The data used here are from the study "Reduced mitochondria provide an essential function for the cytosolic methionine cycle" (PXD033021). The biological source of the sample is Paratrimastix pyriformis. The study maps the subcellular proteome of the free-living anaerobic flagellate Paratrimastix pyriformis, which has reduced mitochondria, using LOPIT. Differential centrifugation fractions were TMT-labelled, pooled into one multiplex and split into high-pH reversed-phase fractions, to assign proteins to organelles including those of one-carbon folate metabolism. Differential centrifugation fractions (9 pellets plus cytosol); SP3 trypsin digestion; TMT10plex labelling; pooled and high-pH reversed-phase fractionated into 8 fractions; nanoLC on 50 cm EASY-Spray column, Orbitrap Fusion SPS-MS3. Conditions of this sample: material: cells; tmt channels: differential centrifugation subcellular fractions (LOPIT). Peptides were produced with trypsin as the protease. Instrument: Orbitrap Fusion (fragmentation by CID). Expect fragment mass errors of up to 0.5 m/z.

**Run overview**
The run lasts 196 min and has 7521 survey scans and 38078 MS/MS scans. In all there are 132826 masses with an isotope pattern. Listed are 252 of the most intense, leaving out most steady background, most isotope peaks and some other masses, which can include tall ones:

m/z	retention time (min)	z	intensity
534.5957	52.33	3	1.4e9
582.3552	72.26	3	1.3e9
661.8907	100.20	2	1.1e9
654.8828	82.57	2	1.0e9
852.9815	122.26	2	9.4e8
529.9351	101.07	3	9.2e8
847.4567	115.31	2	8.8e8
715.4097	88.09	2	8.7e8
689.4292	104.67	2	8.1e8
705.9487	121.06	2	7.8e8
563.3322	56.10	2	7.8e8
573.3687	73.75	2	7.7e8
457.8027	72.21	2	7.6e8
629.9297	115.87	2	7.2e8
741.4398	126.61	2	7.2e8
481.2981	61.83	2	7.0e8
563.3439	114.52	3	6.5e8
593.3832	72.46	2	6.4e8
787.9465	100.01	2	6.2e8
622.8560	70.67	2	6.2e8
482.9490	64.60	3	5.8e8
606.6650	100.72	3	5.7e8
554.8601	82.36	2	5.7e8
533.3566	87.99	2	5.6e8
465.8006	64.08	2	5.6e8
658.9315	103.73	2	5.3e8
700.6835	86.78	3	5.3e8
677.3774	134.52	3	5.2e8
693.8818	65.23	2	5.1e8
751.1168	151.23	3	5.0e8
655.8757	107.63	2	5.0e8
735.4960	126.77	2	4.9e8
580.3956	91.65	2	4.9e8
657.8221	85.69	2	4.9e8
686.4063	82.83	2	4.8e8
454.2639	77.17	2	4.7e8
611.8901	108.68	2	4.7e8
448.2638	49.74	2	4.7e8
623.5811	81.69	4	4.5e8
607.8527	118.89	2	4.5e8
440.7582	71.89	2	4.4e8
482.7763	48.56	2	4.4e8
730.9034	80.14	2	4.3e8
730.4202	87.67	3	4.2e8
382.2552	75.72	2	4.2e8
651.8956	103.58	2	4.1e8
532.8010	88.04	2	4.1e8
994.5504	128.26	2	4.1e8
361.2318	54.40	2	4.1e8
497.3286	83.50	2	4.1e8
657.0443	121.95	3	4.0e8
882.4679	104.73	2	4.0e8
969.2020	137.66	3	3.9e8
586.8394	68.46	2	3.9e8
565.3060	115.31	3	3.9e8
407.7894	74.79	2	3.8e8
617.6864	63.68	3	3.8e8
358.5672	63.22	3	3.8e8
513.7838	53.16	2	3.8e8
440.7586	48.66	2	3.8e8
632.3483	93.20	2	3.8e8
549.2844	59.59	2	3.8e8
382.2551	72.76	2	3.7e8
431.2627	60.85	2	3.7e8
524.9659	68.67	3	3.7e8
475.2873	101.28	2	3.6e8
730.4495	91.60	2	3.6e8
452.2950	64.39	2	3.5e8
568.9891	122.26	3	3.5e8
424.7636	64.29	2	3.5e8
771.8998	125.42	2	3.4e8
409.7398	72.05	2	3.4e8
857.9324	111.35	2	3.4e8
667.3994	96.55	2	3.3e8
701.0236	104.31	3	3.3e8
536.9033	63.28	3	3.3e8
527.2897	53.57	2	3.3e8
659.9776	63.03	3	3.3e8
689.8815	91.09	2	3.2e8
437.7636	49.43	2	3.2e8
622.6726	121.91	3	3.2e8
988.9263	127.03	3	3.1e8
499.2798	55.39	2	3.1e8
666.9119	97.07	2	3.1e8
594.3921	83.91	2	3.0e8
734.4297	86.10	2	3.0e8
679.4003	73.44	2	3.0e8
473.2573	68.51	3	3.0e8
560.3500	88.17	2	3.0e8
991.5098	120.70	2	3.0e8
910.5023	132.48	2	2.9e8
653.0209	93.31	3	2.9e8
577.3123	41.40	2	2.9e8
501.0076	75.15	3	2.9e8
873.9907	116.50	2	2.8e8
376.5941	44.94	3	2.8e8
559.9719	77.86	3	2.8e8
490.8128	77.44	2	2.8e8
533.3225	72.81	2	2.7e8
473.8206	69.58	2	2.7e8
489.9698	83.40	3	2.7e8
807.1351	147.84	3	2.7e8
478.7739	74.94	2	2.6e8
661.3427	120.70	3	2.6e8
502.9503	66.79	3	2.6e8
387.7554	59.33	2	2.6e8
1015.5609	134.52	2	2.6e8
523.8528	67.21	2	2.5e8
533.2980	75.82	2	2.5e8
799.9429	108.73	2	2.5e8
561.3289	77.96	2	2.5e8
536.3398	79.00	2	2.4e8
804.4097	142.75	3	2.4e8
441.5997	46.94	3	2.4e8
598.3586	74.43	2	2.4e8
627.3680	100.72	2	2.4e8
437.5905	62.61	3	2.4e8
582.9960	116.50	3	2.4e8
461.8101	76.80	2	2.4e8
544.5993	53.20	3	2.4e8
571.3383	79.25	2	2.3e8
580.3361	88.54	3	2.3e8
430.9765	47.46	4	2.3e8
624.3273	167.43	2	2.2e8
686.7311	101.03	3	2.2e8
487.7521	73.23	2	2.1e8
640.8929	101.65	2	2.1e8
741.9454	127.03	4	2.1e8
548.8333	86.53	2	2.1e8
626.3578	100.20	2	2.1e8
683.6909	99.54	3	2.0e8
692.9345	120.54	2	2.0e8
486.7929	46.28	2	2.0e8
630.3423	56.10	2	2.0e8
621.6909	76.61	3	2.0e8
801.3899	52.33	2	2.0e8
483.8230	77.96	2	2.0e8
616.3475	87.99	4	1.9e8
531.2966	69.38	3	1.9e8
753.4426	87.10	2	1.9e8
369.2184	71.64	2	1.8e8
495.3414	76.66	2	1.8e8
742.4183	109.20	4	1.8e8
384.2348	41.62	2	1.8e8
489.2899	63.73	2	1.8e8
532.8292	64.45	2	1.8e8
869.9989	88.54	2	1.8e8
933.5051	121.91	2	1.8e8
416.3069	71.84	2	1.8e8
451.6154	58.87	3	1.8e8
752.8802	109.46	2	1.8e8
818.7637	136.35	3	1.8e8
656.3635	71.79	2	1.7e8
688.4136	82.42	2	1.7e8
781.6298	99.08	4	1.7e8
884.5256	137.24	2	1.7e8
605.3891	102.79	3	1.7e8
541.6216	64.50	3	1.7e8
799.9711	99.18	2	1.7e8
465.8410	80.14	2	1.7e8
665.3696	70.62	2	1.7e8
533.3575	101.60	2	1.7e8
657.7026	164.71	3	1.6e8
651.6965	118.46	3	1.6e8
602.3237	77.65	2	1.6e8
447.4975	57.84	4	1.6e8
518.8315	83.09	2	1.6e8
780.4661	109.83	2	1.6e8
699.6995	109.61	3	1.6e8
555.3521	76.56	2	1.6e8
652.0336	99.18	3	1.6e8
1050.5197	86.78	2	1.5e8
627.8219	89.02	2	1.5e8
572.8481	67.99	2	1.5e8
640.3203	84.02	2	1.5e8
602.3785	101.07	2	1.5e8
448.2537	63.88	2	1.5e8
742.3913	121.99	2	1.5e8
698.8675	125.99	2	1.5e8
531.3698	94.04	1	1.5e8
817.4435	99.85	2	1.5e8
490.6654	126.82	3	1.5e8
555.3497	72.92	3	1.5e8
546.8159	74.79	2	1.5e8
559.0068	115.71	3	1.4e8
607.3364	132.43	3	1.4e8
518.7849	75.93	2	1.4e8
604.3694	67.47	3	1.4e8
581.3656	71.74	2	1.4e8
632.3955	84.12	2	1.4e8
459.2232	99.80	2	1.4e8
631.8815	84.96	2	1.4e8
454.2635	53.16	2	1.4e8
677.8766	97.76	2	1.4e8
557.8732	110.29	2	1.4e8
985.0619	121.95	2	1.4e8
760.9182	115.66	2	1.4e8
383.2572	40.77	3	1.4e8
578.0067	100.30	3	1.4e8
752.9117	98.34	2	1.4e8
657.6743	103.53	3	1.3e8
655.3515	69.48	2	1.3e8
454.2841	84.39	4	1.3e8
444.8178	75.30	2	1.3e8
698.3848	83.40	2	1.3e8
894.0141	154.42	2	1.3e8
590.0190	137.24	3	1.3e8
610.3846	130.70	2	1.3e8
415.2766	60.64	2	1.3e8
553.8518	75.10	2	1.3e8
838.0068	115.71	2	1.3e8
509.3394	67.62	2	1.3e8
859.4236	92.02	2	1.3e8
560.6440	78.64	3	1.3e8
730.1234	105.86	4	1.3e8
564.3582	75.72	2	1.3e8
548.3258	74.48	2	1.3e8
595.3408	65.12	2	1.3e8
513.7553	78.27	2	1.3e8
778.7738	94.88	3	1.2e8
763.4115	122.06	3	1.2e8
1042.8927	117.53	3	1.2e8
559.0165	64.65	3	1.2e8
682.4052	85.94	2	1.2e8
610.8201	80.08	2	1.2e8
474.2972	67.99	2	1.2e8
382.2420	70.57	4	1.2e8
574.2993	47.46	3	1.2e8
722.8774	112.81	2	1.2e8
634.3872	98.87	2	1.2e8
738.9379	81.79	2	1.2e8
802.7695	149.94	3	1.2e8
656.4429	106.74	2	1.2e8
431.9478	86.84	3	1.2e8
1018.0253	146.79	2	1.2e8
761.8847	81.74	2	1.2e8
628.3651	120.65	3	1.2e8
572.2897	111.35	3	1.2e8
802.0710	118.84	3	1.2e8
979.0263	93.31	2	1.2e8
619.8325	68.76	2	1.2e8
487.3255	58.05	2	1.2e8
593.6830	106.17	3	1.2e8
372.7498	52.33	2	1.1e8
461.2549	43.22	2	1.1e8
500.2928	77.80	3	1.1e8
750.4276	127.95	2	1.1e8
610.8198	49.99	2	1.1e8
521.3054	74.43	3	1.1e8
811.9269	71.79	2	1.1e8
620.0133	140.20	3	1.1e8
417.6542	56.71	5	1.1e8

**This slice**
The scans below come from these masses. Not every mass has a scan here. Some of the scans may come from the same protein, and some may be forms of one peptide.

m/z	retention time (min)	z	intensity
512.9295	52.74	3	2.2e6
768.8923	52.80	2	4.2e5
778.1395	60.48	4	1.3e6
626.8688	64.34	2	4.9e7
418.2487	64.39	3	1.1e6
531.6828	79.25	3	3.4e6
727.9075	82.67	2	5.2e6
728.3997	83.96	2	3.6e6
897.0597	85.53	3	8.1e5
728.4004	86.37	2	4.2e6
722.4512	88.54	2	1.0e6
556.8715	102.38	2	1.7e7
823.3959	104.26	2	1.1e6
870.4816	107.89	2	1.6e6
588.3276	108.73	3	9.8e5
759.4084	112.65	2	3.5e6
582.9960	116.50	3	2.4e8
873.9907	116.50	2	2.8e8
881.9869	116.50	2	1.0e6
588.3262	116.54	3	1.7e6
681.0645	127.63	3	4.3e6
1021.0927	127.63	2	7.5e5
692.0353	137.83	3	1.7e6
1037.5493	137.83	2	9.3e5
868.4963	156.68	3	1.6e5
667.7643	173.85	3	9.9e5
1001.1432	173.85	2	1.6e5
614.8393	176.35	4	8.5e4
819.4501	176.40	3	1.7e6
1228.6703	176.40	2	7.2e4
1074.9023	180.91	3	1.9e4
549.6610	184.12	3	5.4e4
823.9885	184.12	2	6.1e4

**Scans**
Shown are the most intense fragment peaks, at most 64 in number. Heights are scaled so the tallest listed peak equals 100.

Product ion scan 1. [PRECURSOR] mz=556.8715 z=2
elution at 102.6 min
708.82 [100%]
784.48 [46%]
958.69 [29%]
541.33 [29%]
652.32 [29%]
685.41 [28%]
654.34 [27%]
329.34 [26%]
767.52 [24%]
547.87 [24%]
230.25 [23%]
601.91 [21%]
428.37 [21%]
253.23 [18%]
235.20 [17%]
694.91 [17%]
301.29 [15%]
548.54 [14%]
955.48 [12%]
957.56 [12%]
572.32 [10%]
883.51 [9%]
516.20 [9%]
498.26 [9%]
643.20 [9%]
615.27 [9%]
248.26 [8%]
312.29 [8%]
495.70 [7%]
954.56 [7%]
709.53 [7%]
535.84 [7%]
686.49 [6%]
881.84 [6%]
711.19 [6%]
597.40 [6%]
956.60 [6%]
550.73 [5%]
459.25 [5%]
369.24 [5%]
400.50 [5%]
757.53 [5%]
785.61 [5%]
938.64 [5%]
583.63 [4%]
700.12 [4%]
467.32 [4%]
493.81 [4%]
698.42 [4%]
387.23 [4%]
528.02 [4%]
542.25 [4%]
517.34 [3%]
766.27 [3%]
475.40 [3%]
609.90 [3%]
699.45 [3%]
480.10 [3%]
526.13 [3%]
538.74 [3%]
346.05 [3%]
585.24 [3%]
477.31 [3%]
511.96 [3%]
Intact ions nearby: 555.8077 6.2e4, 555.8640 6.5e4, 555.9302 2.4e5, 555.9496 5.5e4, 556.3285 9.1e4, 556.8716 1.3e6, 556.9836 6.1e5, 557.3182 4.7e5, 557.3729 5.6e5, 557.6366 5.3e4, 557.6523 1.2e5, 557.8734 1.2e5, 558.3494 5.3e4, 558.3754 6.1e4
Peptide call: [TMT6plex]-VVILLNGR (99%)
Protein: 60S ribosomal protein RL27 (PAPYR_1098, A0ABQ8UVH3)
Peak labels:
ion	m/z
y3	346.05
y4	459.25
y4++	230.25
y5	572.32
y6	685.41
y7	784.48
b1	329.34
b2	428.37
b3	541.33
b4	654.34
b5	767.52
b7	938.64
a1	301.29
parent-H2O++	547.87
b3 iso1	542.25
y6 iso1	686.49
y7 iso1	785.61

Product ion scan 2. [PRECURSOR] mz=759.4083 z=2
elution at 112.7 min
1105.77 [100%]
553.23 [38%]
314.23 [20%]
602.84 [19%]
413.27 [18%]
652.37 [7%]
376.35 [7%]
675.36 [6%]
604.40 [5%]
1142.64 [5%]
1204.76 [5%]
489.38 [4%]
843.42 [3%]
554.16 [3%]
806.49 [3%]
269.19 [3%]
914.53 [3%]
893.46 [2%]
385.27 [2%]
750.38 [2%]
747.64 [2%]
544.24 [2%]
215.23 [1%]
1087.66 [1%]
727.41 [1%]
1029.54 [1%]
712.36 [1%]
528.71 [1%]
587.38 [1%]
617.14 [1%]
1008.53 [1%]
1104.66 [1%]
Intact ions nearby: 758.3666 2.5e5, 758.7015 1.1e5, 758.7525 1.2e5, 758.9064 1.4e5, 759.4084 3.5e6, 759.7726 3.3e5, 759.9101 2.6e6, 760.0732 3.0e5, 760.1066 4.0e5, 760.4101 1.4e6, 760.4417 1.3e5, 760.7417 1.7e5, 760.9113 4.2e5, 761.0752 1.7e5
Peptide call: DVVVPDSMADLK[TMT6plex] (99%)
Protein: 60S ribosomal protein RL27 (PAPYR_1098, A0ABQ8UVH3)
Peak labels:
ion	m/z
y1	376.35
y2	489.38
y3	604.40
y4	675.36
y5	806.49
y6	893.46
y8	1105.77
y8++	553.23
y9	1204.76
y9++	602.84
y10++	652.37
b3	314.23
b4	413.27
b7	712.36
b8	843.42
b9	914.53
b10	1029.54
b11	1142.64
y3-NH3	587.38
a4	385.27
parent-H2O++	750.38

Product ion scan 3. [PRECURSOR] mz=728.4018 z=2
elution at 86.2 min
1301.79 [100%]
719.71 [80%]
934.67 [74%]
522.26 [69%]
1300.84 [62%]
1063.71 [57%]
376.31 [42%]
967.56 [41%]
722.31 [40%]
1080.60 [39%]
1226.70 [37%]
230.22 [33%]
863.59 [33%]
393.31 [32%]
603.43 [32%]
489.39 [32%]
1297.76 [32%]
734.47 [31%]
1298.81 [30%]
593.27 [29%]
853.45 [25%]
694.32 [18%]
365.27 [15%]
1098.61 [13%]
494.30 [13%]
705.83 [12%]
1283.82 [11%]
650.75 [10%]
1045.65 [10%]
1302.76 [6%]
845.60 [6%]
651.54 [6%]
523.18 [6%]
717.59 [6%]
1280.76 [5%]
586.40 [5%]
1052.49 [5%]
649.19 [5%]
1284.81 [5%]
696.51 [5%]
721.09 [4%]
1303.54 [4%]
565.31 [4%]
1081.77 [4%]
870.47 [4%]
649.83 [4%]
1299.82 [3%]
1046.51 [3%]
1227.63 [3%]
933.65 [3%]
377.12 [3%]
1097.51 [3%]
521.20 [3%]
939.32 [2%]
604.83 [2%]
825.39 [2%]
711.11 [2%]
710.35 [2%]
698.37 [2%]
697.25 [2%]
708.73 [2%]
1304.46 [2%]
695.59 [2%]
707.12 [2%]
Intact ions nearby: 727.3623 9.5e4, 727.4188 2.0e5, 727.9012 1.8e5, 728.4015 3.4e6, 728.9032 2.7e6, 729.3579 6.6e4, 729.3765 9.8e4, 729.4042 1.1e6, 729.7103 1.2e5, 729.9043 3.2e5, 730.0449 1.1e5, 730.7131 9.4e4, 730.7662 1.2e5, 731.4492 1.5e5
Peptide call: [TMT6plex]-YQ[Deamidated]AEMNLK[TMT6plex] (99%)
Protein: 60S ribosomal protein RL27 (PAPYR_1098, A0ABQ8UVH3)
Peak labels:
ion	m/z
y1	376.31
y2	489.39
y3	603.43
y4	734.47
y5	863.59
y6	934.67
y7	1063.71
b1	393.31
b2	522.26
b3	593.27
b4	722.31
b5	853.45
b6	967.56
b7	1080.60
y3-NH3	586.40
y5-H2O	845.60
y7-H2O	1045.65
a1	365.27
a2	494.30
a3	565.31
a4	694.32
parent-H2O++	719.71
y1 iso1	377.12
b2 iso1	523.18
b7 iso1	1081.77

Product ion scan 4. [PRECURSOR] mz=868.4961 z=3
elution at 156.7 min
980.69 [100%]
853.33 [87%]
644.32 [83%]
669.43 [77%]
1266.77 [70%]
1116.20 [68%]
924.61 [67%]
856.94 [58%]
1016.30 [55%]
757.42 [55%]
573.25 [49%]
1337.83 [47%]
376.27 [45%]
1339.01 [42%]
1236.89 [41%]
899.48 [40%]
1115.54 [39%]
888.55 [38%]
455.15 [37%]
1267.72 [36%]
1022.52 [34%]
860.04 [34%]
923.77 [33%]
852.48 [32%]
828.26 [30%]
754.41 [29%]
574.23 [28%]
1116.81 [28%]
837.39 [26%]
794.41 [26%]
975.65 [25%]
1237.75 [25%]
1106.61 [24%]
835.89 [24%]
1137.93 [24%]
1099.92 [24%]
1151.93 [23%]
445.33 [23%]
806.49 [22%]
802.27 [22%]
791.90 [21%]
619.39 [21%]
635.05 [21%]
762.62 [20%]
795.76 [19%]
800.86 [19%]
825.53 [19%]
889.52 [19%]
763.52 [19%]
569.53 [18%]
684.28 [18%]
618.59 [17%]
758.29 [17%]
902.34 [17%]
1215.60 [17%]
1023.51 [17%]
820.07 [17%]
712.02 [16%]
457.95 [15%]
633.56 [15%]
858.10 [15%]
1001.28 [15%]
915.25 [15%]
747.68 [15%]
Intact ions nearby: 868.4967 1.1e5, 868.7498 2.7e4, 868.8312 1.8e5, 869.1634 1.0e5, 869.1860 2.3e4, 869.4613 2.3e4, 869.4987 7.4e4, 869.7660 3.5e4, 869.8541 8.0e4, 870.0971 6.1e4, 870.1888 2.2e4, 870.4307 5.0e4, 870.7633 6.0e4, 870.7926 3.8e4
Peptide call: [TMT6plex]-LDPALLGLDVTPAQAAALAQAQAR (99%)
Protein: 4-alpha-glucanotransferase (PAPYR_3605, A0ABQ8UQA7)
Peak labels:
ion	m/z
y4	445.33
y5	573.25
y6	644.32
y7	757.42
y8	828.26
y9	899.48
y13	1266.77
y14++	684.28
y16++	791.90
b6	852.48
b8	1022.52
b10	1236.89
b11	1337.83
b15++	853.33
b16++	888.55
b18++	980.69
b19++	1016.30
b21++	1115.54
b23++	1215.60
b17-H2O++	915.25
b21-H2O++	1106.61
y7 iso1	758.29
b8 iso1	1023.51
b10 iso1	1237.75
y13 iso1	1267.72
b11 iso1	1339.01

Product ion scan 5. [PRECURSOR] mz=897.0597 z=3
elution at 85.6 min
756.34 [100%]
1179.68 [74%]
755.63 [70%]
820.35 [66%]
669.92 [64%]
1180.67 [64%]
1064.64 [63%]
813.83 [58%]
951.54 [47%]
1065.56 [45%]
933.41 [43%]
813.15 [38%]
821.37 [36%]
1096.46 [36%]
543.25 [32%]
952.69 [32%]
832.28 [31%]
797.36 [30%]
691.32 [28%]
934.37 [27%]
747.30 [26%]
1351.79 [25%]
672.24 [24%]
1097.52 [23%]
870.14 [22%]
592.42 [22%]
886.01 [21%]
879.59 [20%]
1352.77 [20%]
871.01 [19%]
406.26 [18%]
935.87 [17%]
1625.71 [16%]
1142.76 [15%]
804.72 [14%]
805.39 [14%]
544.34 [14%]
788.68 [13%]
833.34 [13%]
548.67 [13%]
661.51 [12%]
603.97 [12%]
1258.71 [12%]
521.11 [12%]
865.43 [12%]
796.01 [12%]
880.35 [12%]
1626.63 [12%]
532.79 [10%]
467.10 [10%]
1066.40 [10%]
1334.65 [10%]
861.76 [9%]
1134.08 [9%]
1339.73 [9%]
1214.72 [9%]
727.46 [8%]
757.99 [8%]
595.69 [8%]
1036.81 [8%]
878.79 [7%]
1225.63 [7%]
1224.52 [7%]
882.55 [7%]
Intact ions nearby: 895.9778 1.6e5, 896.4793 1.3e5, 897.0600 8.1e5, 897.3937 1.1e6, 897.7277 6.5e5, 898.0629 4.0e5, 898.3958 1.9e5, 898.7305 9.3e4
Peptide call: [TMT6plex]-YQAVEMLN[Deamidated]GDNQYTC[Carbamidomethyl]EHC[Carbamidomethyl]AR (98%)
Protein: Ubiquitin carboxyl-terminal hydrolase 47 (PAPYR_2406, A0ABQ8UQC4)
Peak labels:
ion	m/z
y3	406.26
y4	543.25
y5	672.24
y6	832.28
y7	933.41
y8	1096.46
y8++	548.67
y9	1224.52
y10++	669.92
y11++	727.46
y12++	755.63
y13	1625.71
y13++	813.15
y15++	935.87
b3	592.42
b4	691.32
b5	820.35
b6	951.54
b7	1064.64
b8	1179.68
b10	1351.79
b12++	797.36
b13++	878.79
b17++	1142.76
b12-H2O++	788.68
y14++ or b13-H2O++	870.14
y4 iso1	544.34
b5 iso1	821.37
y6 iso1	833.34
y7 iso1	934.37
b6 iso1	952.69
b7 iso1	1065.56
y8 iso1	1097.52
b8 iso1	1180.67
b10 iso1	1352.77
y13 iso1	1626.63

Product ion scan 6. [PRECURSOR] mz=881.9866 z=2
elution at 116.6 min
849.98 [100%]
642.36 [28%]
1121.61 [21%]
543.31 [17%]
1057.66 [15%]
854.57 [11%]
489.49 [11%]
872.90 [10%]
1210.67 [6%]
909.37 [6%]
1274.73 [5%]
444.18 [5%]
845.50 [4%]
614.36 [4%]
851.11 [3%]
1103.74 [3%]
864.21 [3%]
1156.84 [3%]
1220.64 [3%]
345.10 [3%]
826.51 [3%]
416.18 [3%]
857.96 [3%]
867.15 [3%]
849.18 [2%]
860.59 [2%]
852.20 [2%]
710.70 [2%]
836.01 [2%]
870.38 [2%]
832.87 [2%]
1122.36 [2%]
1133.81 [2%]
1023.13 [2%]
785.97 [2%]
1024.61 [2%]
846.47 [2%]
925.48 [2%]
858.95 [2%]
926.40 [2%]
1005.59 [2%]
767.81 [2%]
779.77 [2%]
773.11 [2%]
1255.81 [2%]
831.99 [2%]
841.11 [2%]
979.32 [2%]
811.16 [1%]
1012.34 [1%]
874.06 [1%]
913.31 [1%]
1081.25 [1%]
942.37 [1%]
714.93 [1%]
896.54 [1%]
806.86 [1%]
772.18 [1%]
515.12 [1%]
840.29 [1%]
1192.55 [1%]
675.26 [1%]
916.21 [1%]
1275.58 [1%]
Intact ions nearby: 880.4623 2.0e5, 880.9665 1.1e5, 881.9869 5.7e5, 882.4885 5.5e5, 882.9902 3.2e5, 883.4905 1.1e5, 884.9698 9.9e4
Peptide call: [TMT6plex]-DVVVPDSM[Oxidation]ADLK[TMT6plex] (99%)
Protein: 60S ribosomal protein RL27 (PAPYR_1098, A0ABQ8UVH3)
Peak labels:
ion	m/z
y2	489.49
y6	909.37
y8	1121.61
y9	1220.64
b1	345.10
b2	444.18
b3	543.31
b4	642.36
b6	854.57
b10	1274.73
y8-H2O	1103.74
a2	416.18
a4	614.36
a6	826.51
parent-H2O++	872.90
b10 iso1	1275.58

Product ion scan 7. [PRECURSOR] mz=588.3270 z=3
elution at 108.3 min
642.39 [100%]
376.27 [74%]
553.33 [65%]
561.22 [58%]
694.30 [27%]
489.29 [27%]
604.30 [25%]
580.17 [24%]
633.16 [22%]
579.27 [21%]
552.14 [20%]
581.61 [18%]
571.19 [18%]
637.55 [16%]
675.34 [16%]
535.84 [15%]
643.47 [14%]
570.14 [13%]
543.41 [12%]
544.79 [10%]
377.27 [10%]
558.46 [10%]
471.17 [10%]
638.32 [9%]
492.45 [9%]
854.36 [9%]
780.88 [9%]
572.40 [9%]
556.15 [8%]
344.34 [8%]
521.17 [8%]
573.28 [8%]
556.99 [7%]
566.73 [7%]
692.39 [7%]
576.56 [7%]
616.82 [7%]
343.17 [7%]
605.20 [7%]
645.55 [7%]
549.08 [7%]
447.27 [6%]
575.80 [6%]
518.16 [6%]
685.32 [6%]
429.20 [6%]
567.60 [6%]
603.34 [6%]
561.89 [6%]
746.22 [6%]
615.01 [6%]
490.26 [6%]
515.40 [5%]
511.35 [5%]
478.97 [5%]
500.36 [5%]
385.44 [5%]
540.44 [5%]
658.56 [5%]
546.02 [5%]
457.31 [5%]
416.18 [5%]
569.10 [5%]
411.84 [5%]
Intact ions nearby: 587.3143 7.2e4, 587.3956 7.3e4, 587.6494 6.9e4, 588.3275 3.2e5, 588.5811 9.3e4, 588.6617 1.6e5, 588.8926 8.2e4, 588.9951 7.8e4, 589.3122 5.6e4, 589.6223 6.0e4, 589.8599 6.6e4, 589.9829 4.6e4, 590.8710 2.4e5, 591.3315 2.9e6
Same neutral mass as scan 6, at another charge, but 8 min earlier. The peaks in common include scan 6's b3, b4, b6 and y2.
Peptide call: [TMT6plex]-DVVVPDSM[Oxidation]ADLK[TMT6plex] (99%)
Protein: 60S ribosomal protein RL27 (PAPYR_1098, A0ABQ8UVH3)
Peak labels:
ion	m/z
y1	376.27
y2	489.29
y3	604.30
y4	675.34
y8++	561.22
b3	543.41
b4	642.39
b6	854.36
b8++	544.79
b9++	580.17
b11++	694.30
b8-H2O++	535.84
a3	515.40
y1 iso1	377.27
y2 iso1	490.26
y3 iso1	605.20
b4 iso1	643.47

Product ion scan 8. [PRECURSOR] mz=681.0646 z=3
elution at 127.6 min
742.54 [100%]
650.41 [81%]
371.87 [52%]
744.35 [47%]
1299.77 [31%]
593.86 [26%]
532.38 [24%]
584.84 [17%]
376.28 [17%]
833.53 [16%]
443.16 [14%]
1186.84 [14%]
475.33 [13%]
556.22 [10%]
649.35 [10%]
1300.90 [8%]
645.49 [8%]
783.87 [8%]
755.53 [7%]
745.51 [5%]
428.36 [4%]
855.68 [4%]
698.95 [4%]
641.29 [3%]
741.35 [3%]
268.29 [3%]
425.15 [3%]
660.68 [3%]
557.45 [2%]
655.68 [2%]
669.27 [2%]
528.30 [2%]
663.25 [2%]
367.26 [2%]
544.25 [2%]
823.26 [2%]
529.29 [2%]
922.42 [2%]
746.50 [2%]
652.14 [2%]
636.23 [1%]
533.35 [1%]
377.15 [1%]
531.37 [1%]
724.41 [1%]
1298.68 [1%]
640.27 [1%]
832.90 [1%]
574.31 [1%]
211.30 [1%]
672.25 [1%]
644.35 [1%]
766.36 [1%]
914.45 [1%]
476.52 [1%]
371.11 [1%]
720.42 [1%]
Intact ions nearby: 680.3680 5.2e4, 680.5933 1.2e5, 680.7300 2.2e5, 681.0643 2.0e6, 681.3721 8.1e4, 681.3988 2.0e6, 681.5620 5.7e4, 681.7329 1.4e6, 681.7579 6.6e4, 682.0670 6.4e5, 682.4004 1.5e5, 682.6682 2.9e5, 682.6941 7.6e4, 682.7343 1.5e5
Peptide call: [TMT6plex]-NVMAVPDTEIPIGVK[TMT6plex] (99%)
Protein: Ubiquitin carboxyl-terminal hydrolase 47 (PAPYR_2406, A0ABQ8UQC4)
Peak labels:
ion	m/z
y1	376.28
y2	475.33
y3	532.38
y4	645.49
y5	742.54
y5++	371.87
y6	855.68
y6++	428.36
y10++	649.35
b2	443.16
b5	744.35
b9	1186.84
b9++	593.86
b10	1299.77
b10++	650.41
b12++	755.53
b13++	783.87
b14++	833.53
b3-H2O	556.22
b9-H2O++	584.84
y1 iso1	377.15
y2 iso1	476.52
y3 iso1	533.35
b5 iso1	745.51
b10 iso1	1300.90

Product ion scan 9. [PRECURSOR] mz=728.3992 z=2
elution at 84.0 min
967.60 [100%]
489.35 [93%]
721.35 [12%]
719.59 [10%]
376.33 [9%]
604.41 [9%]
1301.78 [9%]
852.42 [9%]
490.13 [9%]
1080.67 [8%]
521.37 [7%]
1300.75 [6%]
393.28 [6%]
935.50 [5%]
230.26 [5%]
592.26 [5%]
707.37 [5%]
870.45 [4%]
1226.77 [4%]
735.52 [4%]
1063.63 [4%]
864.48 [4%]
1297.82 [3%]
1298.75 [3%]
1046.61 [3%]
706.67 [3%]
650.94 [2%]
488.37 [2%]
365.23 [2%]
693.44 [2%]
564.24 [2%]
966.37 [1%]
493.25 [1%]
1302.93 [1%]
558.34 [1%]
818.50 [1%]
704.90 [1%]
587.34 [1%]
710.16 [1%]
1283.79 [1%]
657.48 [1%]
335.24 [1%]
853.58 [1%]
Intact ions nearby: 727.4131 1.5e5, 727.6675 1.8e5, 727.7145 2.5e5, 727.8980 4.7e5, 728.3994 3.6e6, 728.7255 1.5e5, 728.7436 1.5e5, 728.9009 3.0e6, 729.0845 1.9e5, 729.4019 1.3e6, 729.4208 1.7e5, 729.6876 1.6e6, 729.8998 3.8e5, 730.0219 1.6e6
Same precursor as scan 3, but 2 min earlier. A modification may sit on another residue here, which would move the fragments between the two sites. Shared peaks include that scan's b1, b6, b7, y1, y2 and y7.
Peptide call: [TMT6plex]-YQAEMN[Deamidated]LK[TMT6plex] (99%)
Protein: 60S ribosomal protein RL27 (PAPYR_1098, A0ABQ8UVH3)
Peak labels:
ion	m/z
y1	376.33
y2	489.35
y3	604.41
y4	735.52
y5	864.48
y6	935.50
y7	1063.63
b1	393.28
b2	521.37
b3	592.26
b4	721.35
b5	852.42
b6	967.60
b7	1080.67
y7-NH3	1046.61
a1	365.23
parent-H2O++	719.59
b5 iso1	853.58

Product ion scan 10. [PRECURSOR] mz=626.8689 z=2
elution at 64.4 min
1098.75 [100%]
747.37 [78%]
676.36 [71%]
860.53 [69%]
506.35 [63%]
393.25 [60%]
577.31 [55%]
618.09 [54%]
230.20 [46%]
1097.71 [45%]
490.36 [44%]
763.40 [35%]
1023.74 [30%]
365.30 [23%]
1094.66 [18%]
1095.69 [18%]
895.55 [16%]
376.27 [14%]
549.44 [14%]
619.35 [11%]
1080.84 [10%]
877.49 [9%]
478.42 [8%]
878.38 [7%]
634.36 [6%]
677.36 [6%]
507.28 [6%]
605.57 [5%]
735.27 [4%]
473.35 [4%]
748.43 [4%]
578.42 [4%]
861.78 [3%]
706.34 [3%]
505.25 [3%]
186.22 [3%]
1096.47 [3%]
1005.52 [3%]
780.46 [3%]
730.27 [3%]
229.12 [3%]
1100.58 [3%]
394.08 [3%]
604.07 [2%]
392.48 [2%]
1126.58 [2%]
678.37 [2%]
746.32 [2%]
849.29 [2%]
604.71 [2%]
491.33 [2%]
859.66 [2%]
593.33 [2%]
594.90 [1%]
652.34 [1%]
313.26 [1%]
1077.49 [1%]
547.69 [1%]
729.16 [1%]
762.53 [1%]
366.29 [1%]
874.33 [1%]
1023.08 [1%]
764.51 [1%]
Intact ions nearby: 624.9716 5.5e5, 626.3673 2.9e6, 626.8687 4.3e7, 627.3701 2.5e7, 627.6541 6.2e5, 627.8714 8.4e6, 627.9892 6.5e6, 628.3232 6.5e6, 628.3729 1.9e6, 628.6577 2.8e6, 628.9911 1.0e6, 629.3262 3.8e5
Peptide call: [TMT6plex]-YLAGENK[TMT6plex] (99%)
Protein: 60S ribosomal protein RL27 (PAPYR_1098, A0ABQ8UVH3)
Peak labels:
ion	m/z
y1	376.27
y2	490.36
y3	619.35
y4	676.36
y5	747.37
y6	860.53
b1	393.25
b2	506.35
b3	577.31
b4	634.36
b5	763.40
b6	877.49
y2-NH3	473.35
a1	365.30
a2	478.42
a3	549.44
parent-H2O++	618.09
b1 iso1	394.08
y2 iso1	491.33
b2 iso1	507.28
b3 iso1	578.42
y4 iso1	677.36
y5 iso1	748.43
b5 iso1	764.51

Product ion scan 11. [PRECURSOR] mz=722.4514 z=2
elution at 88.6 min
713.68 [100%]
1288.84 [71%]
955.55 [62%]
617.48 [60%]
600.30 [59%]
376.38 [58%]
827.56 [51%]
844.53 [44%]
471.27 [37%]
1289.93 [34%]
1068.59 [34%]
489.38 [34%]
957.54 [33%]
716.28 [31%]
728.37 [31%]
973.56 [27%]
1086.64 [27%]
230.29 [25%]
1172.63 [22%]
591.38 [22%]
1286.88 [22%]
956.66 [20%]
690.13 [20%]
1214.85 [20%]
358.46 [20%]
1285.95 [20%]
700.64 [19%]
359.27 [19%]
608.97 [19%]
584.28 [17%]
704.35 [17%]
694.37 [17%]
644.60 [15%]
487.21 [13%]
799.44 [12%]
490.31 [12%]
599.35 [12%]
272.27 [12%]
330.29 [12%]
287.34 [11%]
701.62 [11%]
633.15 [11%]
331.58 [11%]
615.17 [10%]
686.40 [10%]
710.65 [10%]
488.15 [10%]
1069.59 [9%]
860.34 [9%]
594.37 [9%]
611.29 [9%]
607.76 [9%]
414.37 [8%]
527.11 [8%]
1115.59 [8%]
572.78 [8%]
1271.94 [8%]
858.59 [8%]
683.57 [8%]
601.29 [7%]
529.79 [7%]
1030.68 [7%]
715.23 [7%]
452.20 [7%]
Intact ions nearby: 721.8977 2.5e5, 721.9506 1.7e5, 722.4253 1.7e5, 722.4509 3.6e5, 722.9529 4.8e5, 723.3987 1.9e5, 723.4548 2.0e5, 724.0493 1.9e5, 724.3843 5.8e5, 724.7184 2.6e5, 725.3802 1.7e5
Peptide call: [TMT6plex]-GALEQVQIK[TMT6plex] (99%)
Protein: Trafficking protein particle complex subunit (PAPYR_7295, A0ABQ8UDG2)
Peak labels:
ion	m/z
y1	376.38
y2	489.38
y3	617.48
y4	716.28
y5	844.53
y6	973.56
y6++	487.21
y7	1086.64
b3	471.27
b4	600.30
b5	728.37
b6	827.56
b7	955.55
b8	1068.59
y3-H2O	599.35
a2	330.29
a6	799.44
parent-H2O++	713.68
y2 iso1	490.31
b4 iso1	601.29
b7 iso1	956.66

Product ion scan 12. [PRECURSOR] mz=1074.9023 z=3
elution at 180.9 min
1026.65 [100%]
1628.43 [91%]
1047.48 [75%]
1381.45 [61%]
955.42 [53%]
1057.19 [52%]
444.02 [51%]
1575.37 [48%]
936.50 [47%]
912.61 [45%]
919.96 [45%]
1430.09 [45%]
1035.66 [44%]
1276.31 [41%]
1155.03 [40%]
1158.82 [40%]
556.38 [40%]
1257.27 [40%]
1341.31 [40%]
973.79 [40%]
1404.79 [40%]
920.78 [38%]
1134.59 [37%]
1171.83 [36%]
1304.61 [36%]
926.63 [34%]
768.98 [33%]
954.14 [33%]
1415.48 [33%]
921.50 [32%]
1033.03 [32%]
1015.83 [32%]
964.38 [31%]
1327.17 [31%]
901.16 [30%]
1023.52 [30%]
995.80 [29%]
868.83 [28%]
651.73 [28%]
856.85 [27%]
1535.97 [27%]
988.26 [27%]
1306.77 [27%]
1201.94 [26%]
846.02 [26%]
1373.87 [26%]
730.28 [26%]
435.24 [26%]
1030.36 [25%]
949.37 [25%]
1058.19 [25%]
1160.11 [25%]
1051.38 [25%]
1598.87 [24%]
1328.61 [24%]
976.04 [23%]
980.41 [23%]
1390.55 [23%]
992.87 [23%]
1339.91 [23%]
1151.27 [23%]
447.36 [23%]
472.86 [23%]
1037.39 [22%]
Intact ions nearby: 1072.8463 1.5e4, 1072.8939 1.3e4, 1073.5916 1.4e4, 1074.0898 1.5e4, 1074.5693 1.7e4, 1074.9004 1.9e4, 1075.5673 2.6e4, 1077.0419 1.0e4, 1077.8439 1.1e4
Peptide call: unknown

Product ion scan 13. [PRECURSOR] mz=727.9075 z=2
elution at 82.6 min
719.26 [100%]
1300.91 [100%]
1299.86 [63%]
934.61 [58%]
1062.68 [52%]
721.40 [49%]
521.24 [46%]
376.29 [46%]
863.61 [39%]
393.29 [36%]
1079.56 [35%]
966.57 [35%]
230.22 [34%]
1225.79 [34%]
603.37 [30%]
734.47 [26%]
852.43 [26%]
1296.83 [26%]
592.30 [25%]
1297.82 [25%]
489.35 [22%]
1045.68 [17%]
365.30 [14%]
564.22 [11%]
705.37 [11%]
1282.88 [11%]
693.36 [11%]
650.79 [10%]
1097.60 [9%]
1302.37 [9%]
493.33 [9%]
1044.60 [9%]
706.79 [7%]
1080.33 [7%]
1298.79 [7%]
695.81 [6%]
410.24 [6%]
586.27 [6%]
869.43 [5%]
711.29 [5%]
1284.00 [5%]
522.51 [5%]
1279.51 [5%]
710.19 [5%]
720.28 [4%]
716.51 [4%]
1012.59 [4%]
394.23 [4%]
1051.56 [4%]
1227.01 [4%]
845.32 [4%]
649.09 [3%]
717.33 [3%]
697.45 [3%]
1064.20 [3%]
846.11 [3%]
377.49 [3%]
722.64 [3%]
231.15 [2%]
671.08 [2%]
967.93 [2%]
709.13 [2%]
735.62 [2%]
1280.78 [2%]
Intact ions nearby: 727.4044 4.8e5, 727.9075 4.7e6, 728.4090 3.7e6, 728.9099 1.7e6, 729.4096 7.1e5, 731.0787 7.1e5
Against scan 9, this peptide measures about 0.98 Da lighter. The peaks in common include that scan's b1, b2, b3, b4, b5, y1 and y2.
Peptide call: [TMT6plex]-YQAEMNLK[TMT6plex] (99%)
Protein: 60S ribosomal protein RL27 (PAPYR_1098, A0ABQ8UVH3)
Peak labels:
ion	m/z
y1	376.29
y2	489.35
y3	603.37
y4	734.47
y5	863.61
y6	934.61
y7	1062.68
b1	393.29
b2	521.24
b3	592.30
b4	721.40
b5	852.43
b6	966.57
b7	1079.56
y4-H2O	716.51
y7-H2O	1044.60
a1	365.30
a2	493.33
a3	564.22
a4	693.36
a7	1051.56
parent-H2O++	719.26
y1 iso1	377.49
b1 iso1	394.23
y4 iso1	735.62

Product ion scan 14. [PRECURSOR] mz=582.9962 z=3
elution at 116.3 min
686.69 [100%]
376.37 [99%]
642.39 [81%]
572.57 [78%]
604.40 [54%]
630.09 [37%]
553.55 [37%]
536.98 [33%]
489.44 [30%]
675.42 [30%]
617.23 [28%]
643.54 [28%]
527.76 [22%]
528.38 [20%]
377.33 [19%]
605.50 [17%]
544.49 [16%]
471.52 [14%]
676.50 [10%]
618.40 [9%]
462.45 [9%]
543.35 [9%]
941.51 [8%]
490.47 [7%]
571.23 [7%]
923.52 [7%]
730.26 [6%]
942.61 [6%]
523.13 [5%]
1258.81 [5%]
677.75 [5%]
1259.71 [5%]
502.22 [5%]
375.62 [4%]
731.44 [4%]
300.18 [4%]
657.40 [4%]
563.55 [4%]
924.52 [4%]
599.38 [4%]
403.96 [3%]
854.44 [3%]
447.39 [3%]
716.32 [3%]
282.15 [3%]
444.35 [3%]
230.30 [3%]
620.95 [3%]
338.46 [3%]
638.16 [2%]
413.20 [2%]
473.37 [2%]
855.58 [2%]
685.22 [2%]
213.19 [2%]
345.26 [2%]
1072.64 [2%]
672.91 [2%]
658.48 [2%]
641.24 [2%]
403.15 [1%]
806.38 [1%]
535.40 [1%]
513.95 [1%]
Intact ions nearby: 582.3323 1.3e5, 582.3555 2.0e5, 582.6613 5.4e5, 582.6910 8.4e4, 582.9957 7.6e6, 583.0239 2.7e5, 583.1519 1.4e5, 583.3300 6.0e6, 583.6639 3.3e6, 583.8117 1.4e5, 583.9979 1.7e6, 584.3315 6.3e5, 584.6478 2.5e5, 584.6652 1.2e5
Against scan 2, this peptide measures about 229.16 Da heavier. Shared peaks include that scan's y1, y2, y3, y4 and y8++. Shifted by that mass: scan 2's b3 to 543.35, b4 to 642.39, b7 to 941.51, b8 to 1072.64.
Peptide call: [TMT6plex]-DVVVPDSMADLK[TMT6plex] (99%)
Protein: 60S ribosomal protein RL27 (PAPYR_1098, A0ABQ8UVH3)
Peak labels:
ion	m/z
y1	376.37
y2	489.44
y3	604.40
y4	675.42
y4++	338.46
y5++	403.96
y6++	447.39
y8++	553.55
b1	345.26
b2	444.35
b3	543.35
b4	642.39
b6	854.44
b7	941.51
b7++	471.52
b8	1072.64
b8++	536.98
b9++	572.57
b10++	630.09
b11++	686.69
y4-H2O	657.40
y8-H2O++	544.49
b7-H2O	923.52
b7-H2O++	462.45
b8-H2O++	527.76
b10-H2O++	620.95
y1 iso1	377.33
y2 iso1	490.47
y3 iso1	605.50
b4 iso1	643.54
y4-H2O iso1	658.48
y4 iso1	676.50
b6 iso1	855.58
b7-H2O iso1	924.52
b7 iso1	942.61

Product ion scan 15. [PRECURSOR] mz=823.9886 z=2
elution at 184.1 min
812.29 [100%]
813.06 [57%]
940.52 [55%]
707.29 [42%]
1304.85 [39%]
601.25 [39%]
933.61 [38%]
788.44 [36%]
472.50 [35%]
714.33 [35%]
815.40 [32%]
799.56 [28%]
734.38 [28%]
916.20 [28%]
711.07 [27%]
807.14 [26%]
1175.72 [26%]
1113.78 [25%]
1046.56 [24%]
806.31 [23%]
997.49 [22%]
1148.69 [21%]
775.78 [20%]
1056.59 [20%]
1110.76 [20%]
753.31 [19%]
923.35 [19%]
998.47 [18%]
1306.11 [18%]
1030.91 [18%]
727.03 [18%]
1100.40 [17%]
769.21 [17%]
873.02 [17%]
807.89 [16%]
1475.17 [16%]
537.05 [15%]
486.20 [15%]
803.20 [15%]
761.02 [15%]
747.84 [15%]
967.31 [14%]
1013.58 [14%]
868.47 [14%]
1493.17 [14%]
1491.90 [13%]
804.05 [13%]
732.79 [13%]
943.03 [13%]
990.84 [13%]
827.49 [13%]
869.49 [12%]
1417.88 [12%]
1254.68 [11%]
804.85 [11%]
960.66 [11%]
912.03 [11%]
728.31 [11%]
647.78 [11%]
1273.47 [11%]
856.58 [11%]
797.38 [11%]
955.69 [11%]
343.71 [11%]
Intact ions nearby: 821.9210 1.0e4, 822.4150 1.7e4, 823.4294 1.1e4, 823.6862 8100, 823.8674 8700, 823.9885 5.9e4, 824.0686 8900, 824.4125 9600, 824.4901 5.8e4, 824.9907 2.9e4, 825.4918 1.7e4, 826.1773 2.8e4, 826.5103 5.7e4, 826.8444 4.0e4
Peptide call: [TMT6plex]-IEELLLGLFTNR (99%)
Protein: 4-alpha-glucanotransferase (PAPYR_3605, A0ABQ8UQA7)
Peak labels:
ion	m/z
y4	537.05
y6	707.29
y8	933.61
y9	1046.56
y10	1175.72
y11	1304.85
b2	472.50
b3	601.25
b4	714.33
b5	827.49
b6	940.52
b7	997.49
b8	1110.76
a5	799.56
parent-H2O++	815.40

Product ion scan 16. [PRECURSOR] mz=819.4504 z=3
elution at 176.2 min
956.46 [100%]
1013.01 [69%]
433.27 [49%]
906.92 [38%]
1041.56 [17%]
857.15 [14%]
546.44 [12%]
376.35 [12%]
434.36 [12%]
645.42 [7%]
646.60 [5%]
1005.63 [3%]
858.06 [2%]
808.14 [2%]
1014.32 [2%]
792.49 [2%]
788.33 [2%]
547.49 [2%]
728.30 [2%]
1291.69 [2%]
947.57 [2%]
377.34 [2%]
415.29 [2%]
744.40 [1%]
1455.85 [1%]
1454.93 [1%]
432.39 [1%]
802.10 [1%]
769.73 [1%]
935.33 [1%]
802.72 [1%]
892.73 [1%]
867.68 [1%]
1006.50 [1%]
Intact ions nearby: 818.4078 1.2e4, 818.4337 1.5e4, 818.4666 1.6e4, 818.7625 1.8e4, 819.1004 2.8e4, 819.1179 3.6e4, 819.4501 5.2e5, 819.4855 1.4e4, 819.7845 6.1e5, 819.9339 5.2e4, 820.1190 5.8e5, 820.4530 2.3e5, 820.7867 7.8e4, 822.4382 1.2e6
Peptide call: [TMT6plex]-STQELFDQLYEEVVLGK[TMT6plex] (99%)
Protein: Ubiquitin carboxyl-terminal hydrolase 47 (PAPYR_2406, A0ABQ8UQC4)
Peak labels:
ion	m/z
y1	376.35
y2	433.27
y4	645.42
b5	788.33
b9	1291.69
b11++	792.49
b12++	857.15
b13++	906.92
b15++	1013.01
y3 or b3	546.44
y14++ or b14++	956.46
y1 iso1	377.34
y2 iso1	434.36

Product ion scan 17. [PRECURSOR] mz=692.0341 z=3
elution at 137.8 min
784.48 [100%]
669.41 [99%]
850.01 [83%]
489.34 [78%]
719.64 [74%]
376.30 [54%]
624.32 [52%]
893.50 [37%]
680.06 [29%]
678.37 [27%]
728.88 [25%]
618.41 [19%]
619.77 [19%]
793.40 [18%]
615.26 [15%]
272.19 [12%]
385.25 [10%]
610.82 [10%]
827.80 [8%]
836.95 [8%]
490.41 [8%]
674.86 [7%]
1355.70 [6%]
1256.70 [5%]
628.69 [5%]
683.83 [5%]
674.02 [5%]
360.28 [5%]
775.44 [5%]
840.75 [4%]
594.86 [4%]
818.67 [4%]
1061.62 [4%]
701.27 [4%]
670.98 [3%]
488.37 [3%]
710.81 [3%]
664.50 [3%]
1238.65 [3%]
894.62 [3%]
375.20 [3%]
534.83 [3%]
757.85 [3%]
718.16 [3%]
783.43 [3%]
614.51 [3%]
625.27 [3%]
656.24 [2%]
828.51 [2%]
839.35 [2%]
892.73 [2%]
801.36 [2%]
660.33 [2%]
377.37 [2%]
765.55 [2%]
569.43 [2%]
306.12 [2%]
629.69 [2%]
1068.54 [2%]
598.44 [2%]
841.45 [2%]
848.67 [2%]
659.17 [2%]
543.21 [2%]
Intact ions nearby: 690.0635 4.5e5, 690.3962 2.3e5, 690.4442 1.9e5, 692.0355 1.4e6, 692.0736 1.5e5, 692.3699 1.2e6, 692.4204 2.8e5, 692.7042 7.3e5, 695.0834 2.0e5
Peptide call: [TMT6plex]-WFEFNDSTVTEIK[TMT6plex] (99%)
Protein: Ubiquitin carboxyl-terminal hydrolase 47 (PAPYR_2406, A0ABQ8UQC4)
Peak labels:
ion	m/z
y1	376.30
y2	489.34
y3	618.41
y4	719.64
y4++	360.28
y5	818.67
b4	839.35
b6	1068.54
b6++	534.83
b8	1256.70
b9	1355.70
b9++	678.37
b10++	728.88
b11++	793.40
b12++	850.01
b7-H2O++	569.43
b8-H2O	1238.65
b8-H2O++	619.77
b9-H2O++	669.41
b11-H2O++	784.48
y1 iso1	377.37
y2 iso1	490.41

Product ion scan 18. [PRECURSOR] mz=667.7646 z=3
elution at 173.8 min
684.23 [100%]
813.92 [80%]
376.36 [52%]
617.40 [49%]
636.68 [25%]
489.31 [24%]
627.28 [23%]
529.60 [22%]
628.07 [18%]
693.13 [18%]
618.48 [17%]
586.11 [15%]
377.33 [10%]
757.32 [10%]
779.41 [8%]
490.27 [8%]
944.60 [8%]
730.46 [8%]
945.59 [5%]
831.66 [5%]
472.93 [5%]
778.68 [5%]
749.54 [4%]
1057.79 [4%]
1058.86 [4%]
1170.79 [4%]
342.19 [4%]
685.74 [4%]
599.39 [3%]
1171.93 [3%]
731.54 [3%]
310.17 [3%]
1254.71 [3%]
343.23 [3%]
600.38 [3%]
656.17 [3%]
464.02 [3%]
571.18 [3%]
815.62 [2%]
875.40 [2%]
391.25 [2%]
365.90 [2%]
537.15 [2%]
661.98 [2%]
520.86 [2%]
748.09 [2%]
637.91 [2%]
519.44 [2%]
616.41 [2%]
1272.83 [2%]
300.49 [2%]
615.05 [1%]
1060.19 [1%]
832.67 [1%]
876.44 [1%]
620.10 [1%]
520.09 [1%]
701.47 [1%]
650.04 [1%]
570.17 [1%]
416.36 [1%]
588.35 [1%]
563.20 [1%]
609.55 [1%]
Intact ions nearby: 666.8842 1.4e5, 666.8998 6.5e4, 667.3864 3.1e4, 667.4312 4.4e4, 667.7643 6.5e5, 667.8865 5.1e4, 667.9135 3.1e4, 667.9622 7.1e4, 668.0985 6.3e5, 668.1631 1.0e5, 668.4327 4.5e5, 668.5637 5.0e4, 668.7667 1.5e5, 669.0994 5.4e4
Peptide call: [TMT6plex]-LVELPYLLTIQLK[TMT6plex] (99%)
Protein: Ubiquitin carboxyl-terminal hydrolase 47 (PAPYR_2406, A0ABQ8UQC4)
Peak labels:
ion	m/z
y1	376.36
y2	489.31
y3	617.40
y4	730.46
y4++	365.90
y5	831.66
b3	571.18
b8	1170.79
b8++	586.11
b9++	636.68
b10++	693.13
b11++	757.32
b12++	813.92
y3-H2O	599.39
b9-H2O++	627.28
y7++ or b7++	529.60
b10-H2O++ or b4	684.23
y1 iso1	377.33
y2 iso1	490.27
y3 iso1	618.48
y4 iso1	731.54
y5 iso1	832.67
b8 iso1	1171.93

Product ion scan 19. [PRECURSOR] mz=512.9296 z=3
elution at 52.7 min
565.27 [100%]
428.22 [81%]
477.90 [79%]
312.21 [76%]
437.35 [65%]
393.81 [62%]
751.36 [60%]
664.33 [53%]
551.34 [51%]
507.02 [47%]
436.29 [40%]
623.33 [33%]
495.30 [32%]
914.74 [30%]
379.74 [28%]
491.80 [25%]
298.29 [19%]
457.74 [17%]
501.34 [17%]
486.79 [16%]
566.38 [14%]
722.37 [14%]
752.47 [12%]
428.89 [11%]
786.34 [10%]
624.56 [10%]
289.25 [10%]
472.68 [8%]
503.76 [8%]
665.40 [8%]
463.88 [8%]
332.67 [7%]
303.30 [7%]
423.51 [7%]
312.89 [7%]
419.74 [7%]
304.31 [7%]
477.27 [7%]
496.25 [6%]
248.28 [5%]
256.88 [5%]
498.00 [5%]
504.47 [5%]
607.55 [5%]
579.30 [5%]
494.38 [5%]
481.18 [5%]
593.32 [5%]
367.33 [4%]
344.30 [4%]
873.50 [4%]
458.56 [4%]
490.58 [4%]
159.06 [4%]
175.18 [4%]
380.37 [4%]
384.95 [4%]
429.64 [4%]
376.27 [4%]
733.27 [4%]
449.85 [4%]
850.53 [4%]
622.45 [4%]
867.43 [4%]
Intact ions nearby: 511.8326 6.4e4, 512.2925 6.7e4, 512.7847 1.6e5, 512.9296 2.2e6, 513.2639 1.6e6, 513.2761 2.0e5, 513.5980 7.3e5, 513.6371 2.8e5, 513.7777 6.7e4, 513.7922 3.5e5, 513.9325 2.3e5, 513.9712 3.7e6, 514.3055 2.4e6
Peptide call: [TMT6plex]-HGAQYSVEFNR (99%)
Protein: Ubiquitin carboxyl-terminal hydrolase 47 (PAPYR_2406, A0ABQ8UQC4)
Peak labels:
ion	m/z
y1	175.18
y2	289.25
y3	436.29
y4	565.27
y5	664.33
y5++	332.67
y6	751.36
y6++	376.27
y7++	457.74
b3	495.30
b3++	248.28
b4	623.33
b4++	312.21
b5	786.34
b5++	393.81
b6	873.50
b6++	437.35
b7++	486.79
b8++	551.34
b3-H2O	477.27
b6-H2O++	428.22
b7-H2O++	477.90
parent-H2O+++	507.02
b3 iso1	496.25
y4 iso1	566.38
y5 iso1	665.40
y6 iso1	752.47

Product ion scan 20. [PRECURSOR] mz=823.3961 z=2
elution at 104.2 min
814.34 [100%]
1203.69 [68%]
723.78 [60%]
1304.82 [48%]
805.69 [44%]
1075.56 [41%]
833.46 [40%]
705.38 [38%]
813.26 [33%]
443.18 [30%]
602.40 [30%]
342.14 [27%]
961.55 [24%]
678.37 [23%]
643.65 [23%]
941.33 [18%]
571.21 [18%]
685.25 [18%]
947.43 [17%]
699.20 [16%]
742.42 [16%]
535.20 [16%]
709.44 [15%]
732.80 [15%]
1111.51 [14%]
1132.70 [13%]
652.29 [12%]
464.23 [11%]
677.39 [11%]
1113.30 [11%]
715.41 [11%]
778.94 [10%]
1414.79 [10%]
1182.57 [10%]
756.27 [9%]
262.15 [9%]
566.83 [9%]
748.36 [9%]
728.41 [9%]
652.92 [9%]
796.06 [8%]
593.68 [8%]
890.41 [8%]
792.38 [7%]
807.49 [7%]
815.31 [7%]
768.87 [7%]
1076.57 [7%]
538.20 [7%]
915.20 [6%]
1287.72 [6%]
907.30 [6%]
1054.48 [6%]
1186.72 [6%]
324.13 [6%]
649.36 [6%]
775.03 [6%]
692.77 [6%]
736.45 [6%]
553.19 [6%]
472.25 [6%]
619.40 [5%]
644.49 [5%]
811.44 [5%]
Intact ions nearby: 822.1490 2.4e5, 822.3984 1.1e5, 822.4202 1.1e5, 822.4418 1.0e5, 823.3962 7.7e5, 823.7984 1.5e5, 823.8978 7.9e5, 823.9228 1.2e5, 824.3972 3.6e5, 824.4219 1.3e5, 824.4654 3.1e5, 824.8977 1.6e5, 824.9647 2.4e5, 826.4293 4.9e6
Peptide call: [TMT6plex]-SFAGLQNQGATC[Carbamidomethyl]Y (99%)
Protein: Ubiquitin carboxyl-terminal hydrolase 47 (PAPYR_2406, A0ABQ8UQC4)
Peak labels:
ion	m/z
y2	342.14
y3	443.18
y5	571.21
y6	699.20
y7	813.26
y8	941.33
y9	1054.48
y10	1111.51
y11	1182.57
b2	464.23
b3	535.20
b5	705.38
b6	833.46
b7	947.43
b8	1075.56
b9	1132.70
b10	1203.69
b11	1304.82
y2-H2O	324.13
y5-H2O	553.19
b10-NH3	1186.72
b11-NH3	1287.72
a5	677.39
parent-H2O++	814.34
b8 iso1	1076.57

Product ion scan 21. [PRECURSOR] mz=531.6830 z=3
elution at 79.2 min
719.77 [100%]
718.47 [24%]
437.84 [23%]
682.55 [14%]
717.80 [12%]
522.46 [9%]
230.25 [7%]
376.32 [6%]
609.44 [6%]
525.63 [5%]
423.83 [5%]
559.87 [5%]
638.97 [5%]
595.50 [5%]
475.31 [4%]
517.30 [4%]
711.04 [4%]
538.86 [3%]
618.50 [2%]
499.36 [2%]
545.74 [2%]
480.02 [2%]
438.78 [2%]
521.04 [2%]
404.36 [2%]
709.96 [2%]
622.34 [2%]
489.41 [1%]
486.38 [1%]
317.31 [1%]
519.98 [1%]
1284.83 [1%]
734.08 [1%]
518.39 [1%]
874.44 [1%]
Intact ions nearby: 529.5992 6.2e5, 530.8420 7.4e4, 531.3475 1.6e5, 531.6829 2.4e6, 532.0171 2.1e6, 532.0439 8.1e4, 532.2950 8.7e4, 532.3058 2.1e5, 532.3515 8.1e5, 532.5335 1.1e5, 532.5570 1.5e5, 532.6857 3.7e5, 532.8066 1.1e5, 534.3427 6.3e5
Peptide call: [TMT6plex]-SSIK[TMT6plex]PFVK[TMT6plex] (99%)
Protein: 60S ribosomal protein RL27 (PAPYR_1098, A0ABQ8UVH3)
Peak labels:
ion	m/z
y2	475.31
y4	719.77
y5++	538.86
y6++	595.50
y7++	638.97
b3	517.30
b4++	437.84
b6++	559.87
b7++	609.44
b3 iso1	518.39

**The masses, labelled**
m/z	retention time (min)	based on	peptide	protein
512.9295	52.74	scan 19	[TMT6plex]-HGAQYSVEFNR	Ubiquitin carboxyl-terminal hydrolase 47 (A0ABQ8UQC4)
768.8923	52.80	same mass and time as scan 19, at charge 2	[TMT6plex]-HGAQYSVEFNR	Ubiquitin carboxyl-terminal hydrolase 47 (A0ABQ8UQC4)
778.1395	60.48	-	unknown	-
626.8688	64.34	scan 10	[TMT6plex]-YLAGENK[TMT6plex]	60S ribosomal protein RL27 (A0ABQ8UVH3)
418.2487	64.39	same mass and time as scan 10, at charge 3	[TMT6plex]-YLAGENK[TMT6plex]	60S ribosomal protein RL27 (A0ABQ8UVH3)
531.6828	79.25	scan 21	[TMT6plex]-SSIK[TMT6plex]PFVK[TMT6plex]	60S ribosomal protein RL27 (A0ABQ8UVH3)
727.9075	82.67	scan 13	[TMT6plex]-YQAEMNLK[TMT6plex]	60S ribosomal protein RL27 (A0ABQ8UVH3)
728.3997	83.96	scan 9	[TMT6plex]-YQAEMN[Deamidated]LK[TMT6plex]	60S ribosomal protein RL27 (A0ABQ8UVH3)
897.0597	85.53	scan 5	[TMT6plex]-YQAVEMLN[Deamidated]GDNQYTC[Carbamidomethyl]EHC[Carbamidomethyl]AR	Ubiquitin carboxyl-terminal hydrolase 47 (A0ABQ8UQC4)
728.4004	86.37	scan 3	[TMT6plex]-YQ[Deamidated]AEMNLK[TMT6plex]	60S ribosomal protein RL27 (A0ABQ8UVH3)
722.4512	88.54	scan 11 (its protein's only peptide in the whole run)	[TMT6plex]-GALEQVQIK[TMT6plex]	Trafficking protein particle complex subunit (A0ABQ8UDG2) (rests on one peptide)
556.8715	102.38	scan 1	[TMT6plex]-VVILLNGR	60S ribosomal protein RL27 (A0ABQ8UVH3)
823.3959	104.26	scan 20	[TMT6plex]-SFAGLQNQGATC[Carbamidomethyl]Y	Ubiquitin carboxyl-terminal hydrolase 47 (A0ABQ8UQC4)
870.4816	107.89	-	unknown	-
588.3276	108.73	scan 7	[TMT6plex]-DVVVPDSM[Oxidation]ADLK[TMT6plex]	60S ribosomal protein RL27 (A0ABQ8UVH3)
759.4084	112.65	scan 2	DVVVPDSMADLK[TMT6plex]	60S ribosomal protein RL27 (A0ABQ8UVH3)
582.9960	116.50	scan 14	[TMT6plex]-DVVVPDSMADLK[TMT6plex]	60S ribosomal protein RL27 (A0ABQ8UVH3)
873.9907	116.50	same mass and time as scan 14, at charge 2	[TMT6plex]-DVVVPDSMADLK[TMT6plex]	60S ribosomal protein RL27 (A0ABQ8UVH3)
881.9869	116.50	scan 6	[TMT6plex]-DVVVPDSM[Oxidation]ADLK[TMT6plex]	60S ribosomal protein RL27 (A0ABQ8UVH3)
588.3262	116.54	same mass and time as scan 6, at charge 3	[TMT6plex]-DVVVPDSM[Oxidation]ADLK[TMT6plex]	60S ribosomal protein RL27 (A0ABQ8UVH3)
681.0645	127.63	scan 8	[TMT6plex]-NVMAVPDTEIPIGVK[TMT6plex]	Ubiquitin carboxyl-terminal hydrolase 47 (A0ABQ8UQC4)
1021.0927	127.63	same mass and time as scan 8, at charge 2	[TMT6plex]-NVMAVPDTEIPIGVK[TMT6plex]	Ubiquitin carboxyl-terminal hydrolase 47 (A0ABQ8UQC4)
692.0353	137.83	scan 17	[TMT6plex]-WFEFNDSTVTEIK[TMT6plex]	Ubiquitin carboxyl-terminal hydrolase 47 (A0ABQ8UQC4)
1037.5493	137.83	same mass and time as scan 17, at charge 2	[TMT6plex]-WFEFNDSTVTEIK[TMT6plex]	Ubiquitin carboxyl-terminal hydrolase 47 (A0ABQ8UQC4)
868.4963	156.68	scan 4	[TMT6plex]-LDPALLGLDVTPAQAAALAQAQAR	4-alpha-glucanotransferase (A0ABQ8UQA7)
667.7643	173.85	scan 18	[TMT6plex]-LVELPYLLTIQLK[TMT6plex]	Ubiquitin carboxyl-terminal hydrolase 47 (A0ABQ8UQC4)
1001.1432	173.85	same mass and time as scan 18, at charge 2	[TMT6plex]-LVELPYLLTIQLK[TMT6plex]	Ubiquitin carboxyl-terminal hydrolase 47 (A0ABQ8UQC4)
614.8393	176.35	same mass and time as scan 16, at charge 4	[TMT6plex]-STQELFDQLYEEVVLGK[TMT6plex]	Ubiquitin carboxyl-terminal hydrolase 47 (A0ABQ8UQC4)
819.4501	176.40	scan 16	[TMT6plex]-STQELFDQLYEEVVLGK[TMT6plex]	Ubiquitin carboxyl-terminal hydrolase 47 (A0ABQ8UQC4)
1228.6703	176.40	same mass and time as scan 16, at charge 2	[TMT6plex]-STQELFDQLYEEVVLGK[TMT6plex]	Ubiquitin carboxyl-terminal hydrolase 47 (A0ABQ8UQC4)
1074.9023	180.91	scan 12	unknown	-
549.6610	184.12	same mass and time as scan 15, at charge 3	[TMT6plex]-IEELLLGLFTNR	4-alpha-glucanotransferase (A0ABQ8UQA7)
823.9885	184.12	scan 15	[TMT6plex]-IEELLLGLFTNR	4-alpha-glucanotransferase (A0ABQ8UQA7)

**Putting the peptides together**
- Scans 1, 2, 3, 6, 7, 9, 10, 13, 14 and 21: 5 peptides of 60S ribosomal protein RL27 (PAPYR_1098, A0ABQ8UVH3). These scans cover residues 9-16, 65-72, 84-103 and 120-126 of its 134 residues.
- Scans 4 and 15: 2 peptides of 4-alpha-glucanotransferase (PAPYR_3605, A0ABQ8UQA7). These scans cover residues 702-725 and 1157-1168 of its 1404 residues.
- Scans 5, 8, 16, 17, 18, 19 and 20: 7 peptides of Ubiquitin carboxyl-terminal hydrolase 47 (PAPYR_2406, A0ABQ8UQC4). These scans cover residues 381-393, 581-600, 610-622, 695-707, 756-770, 804-814 and 817-833 of its 1023 residues.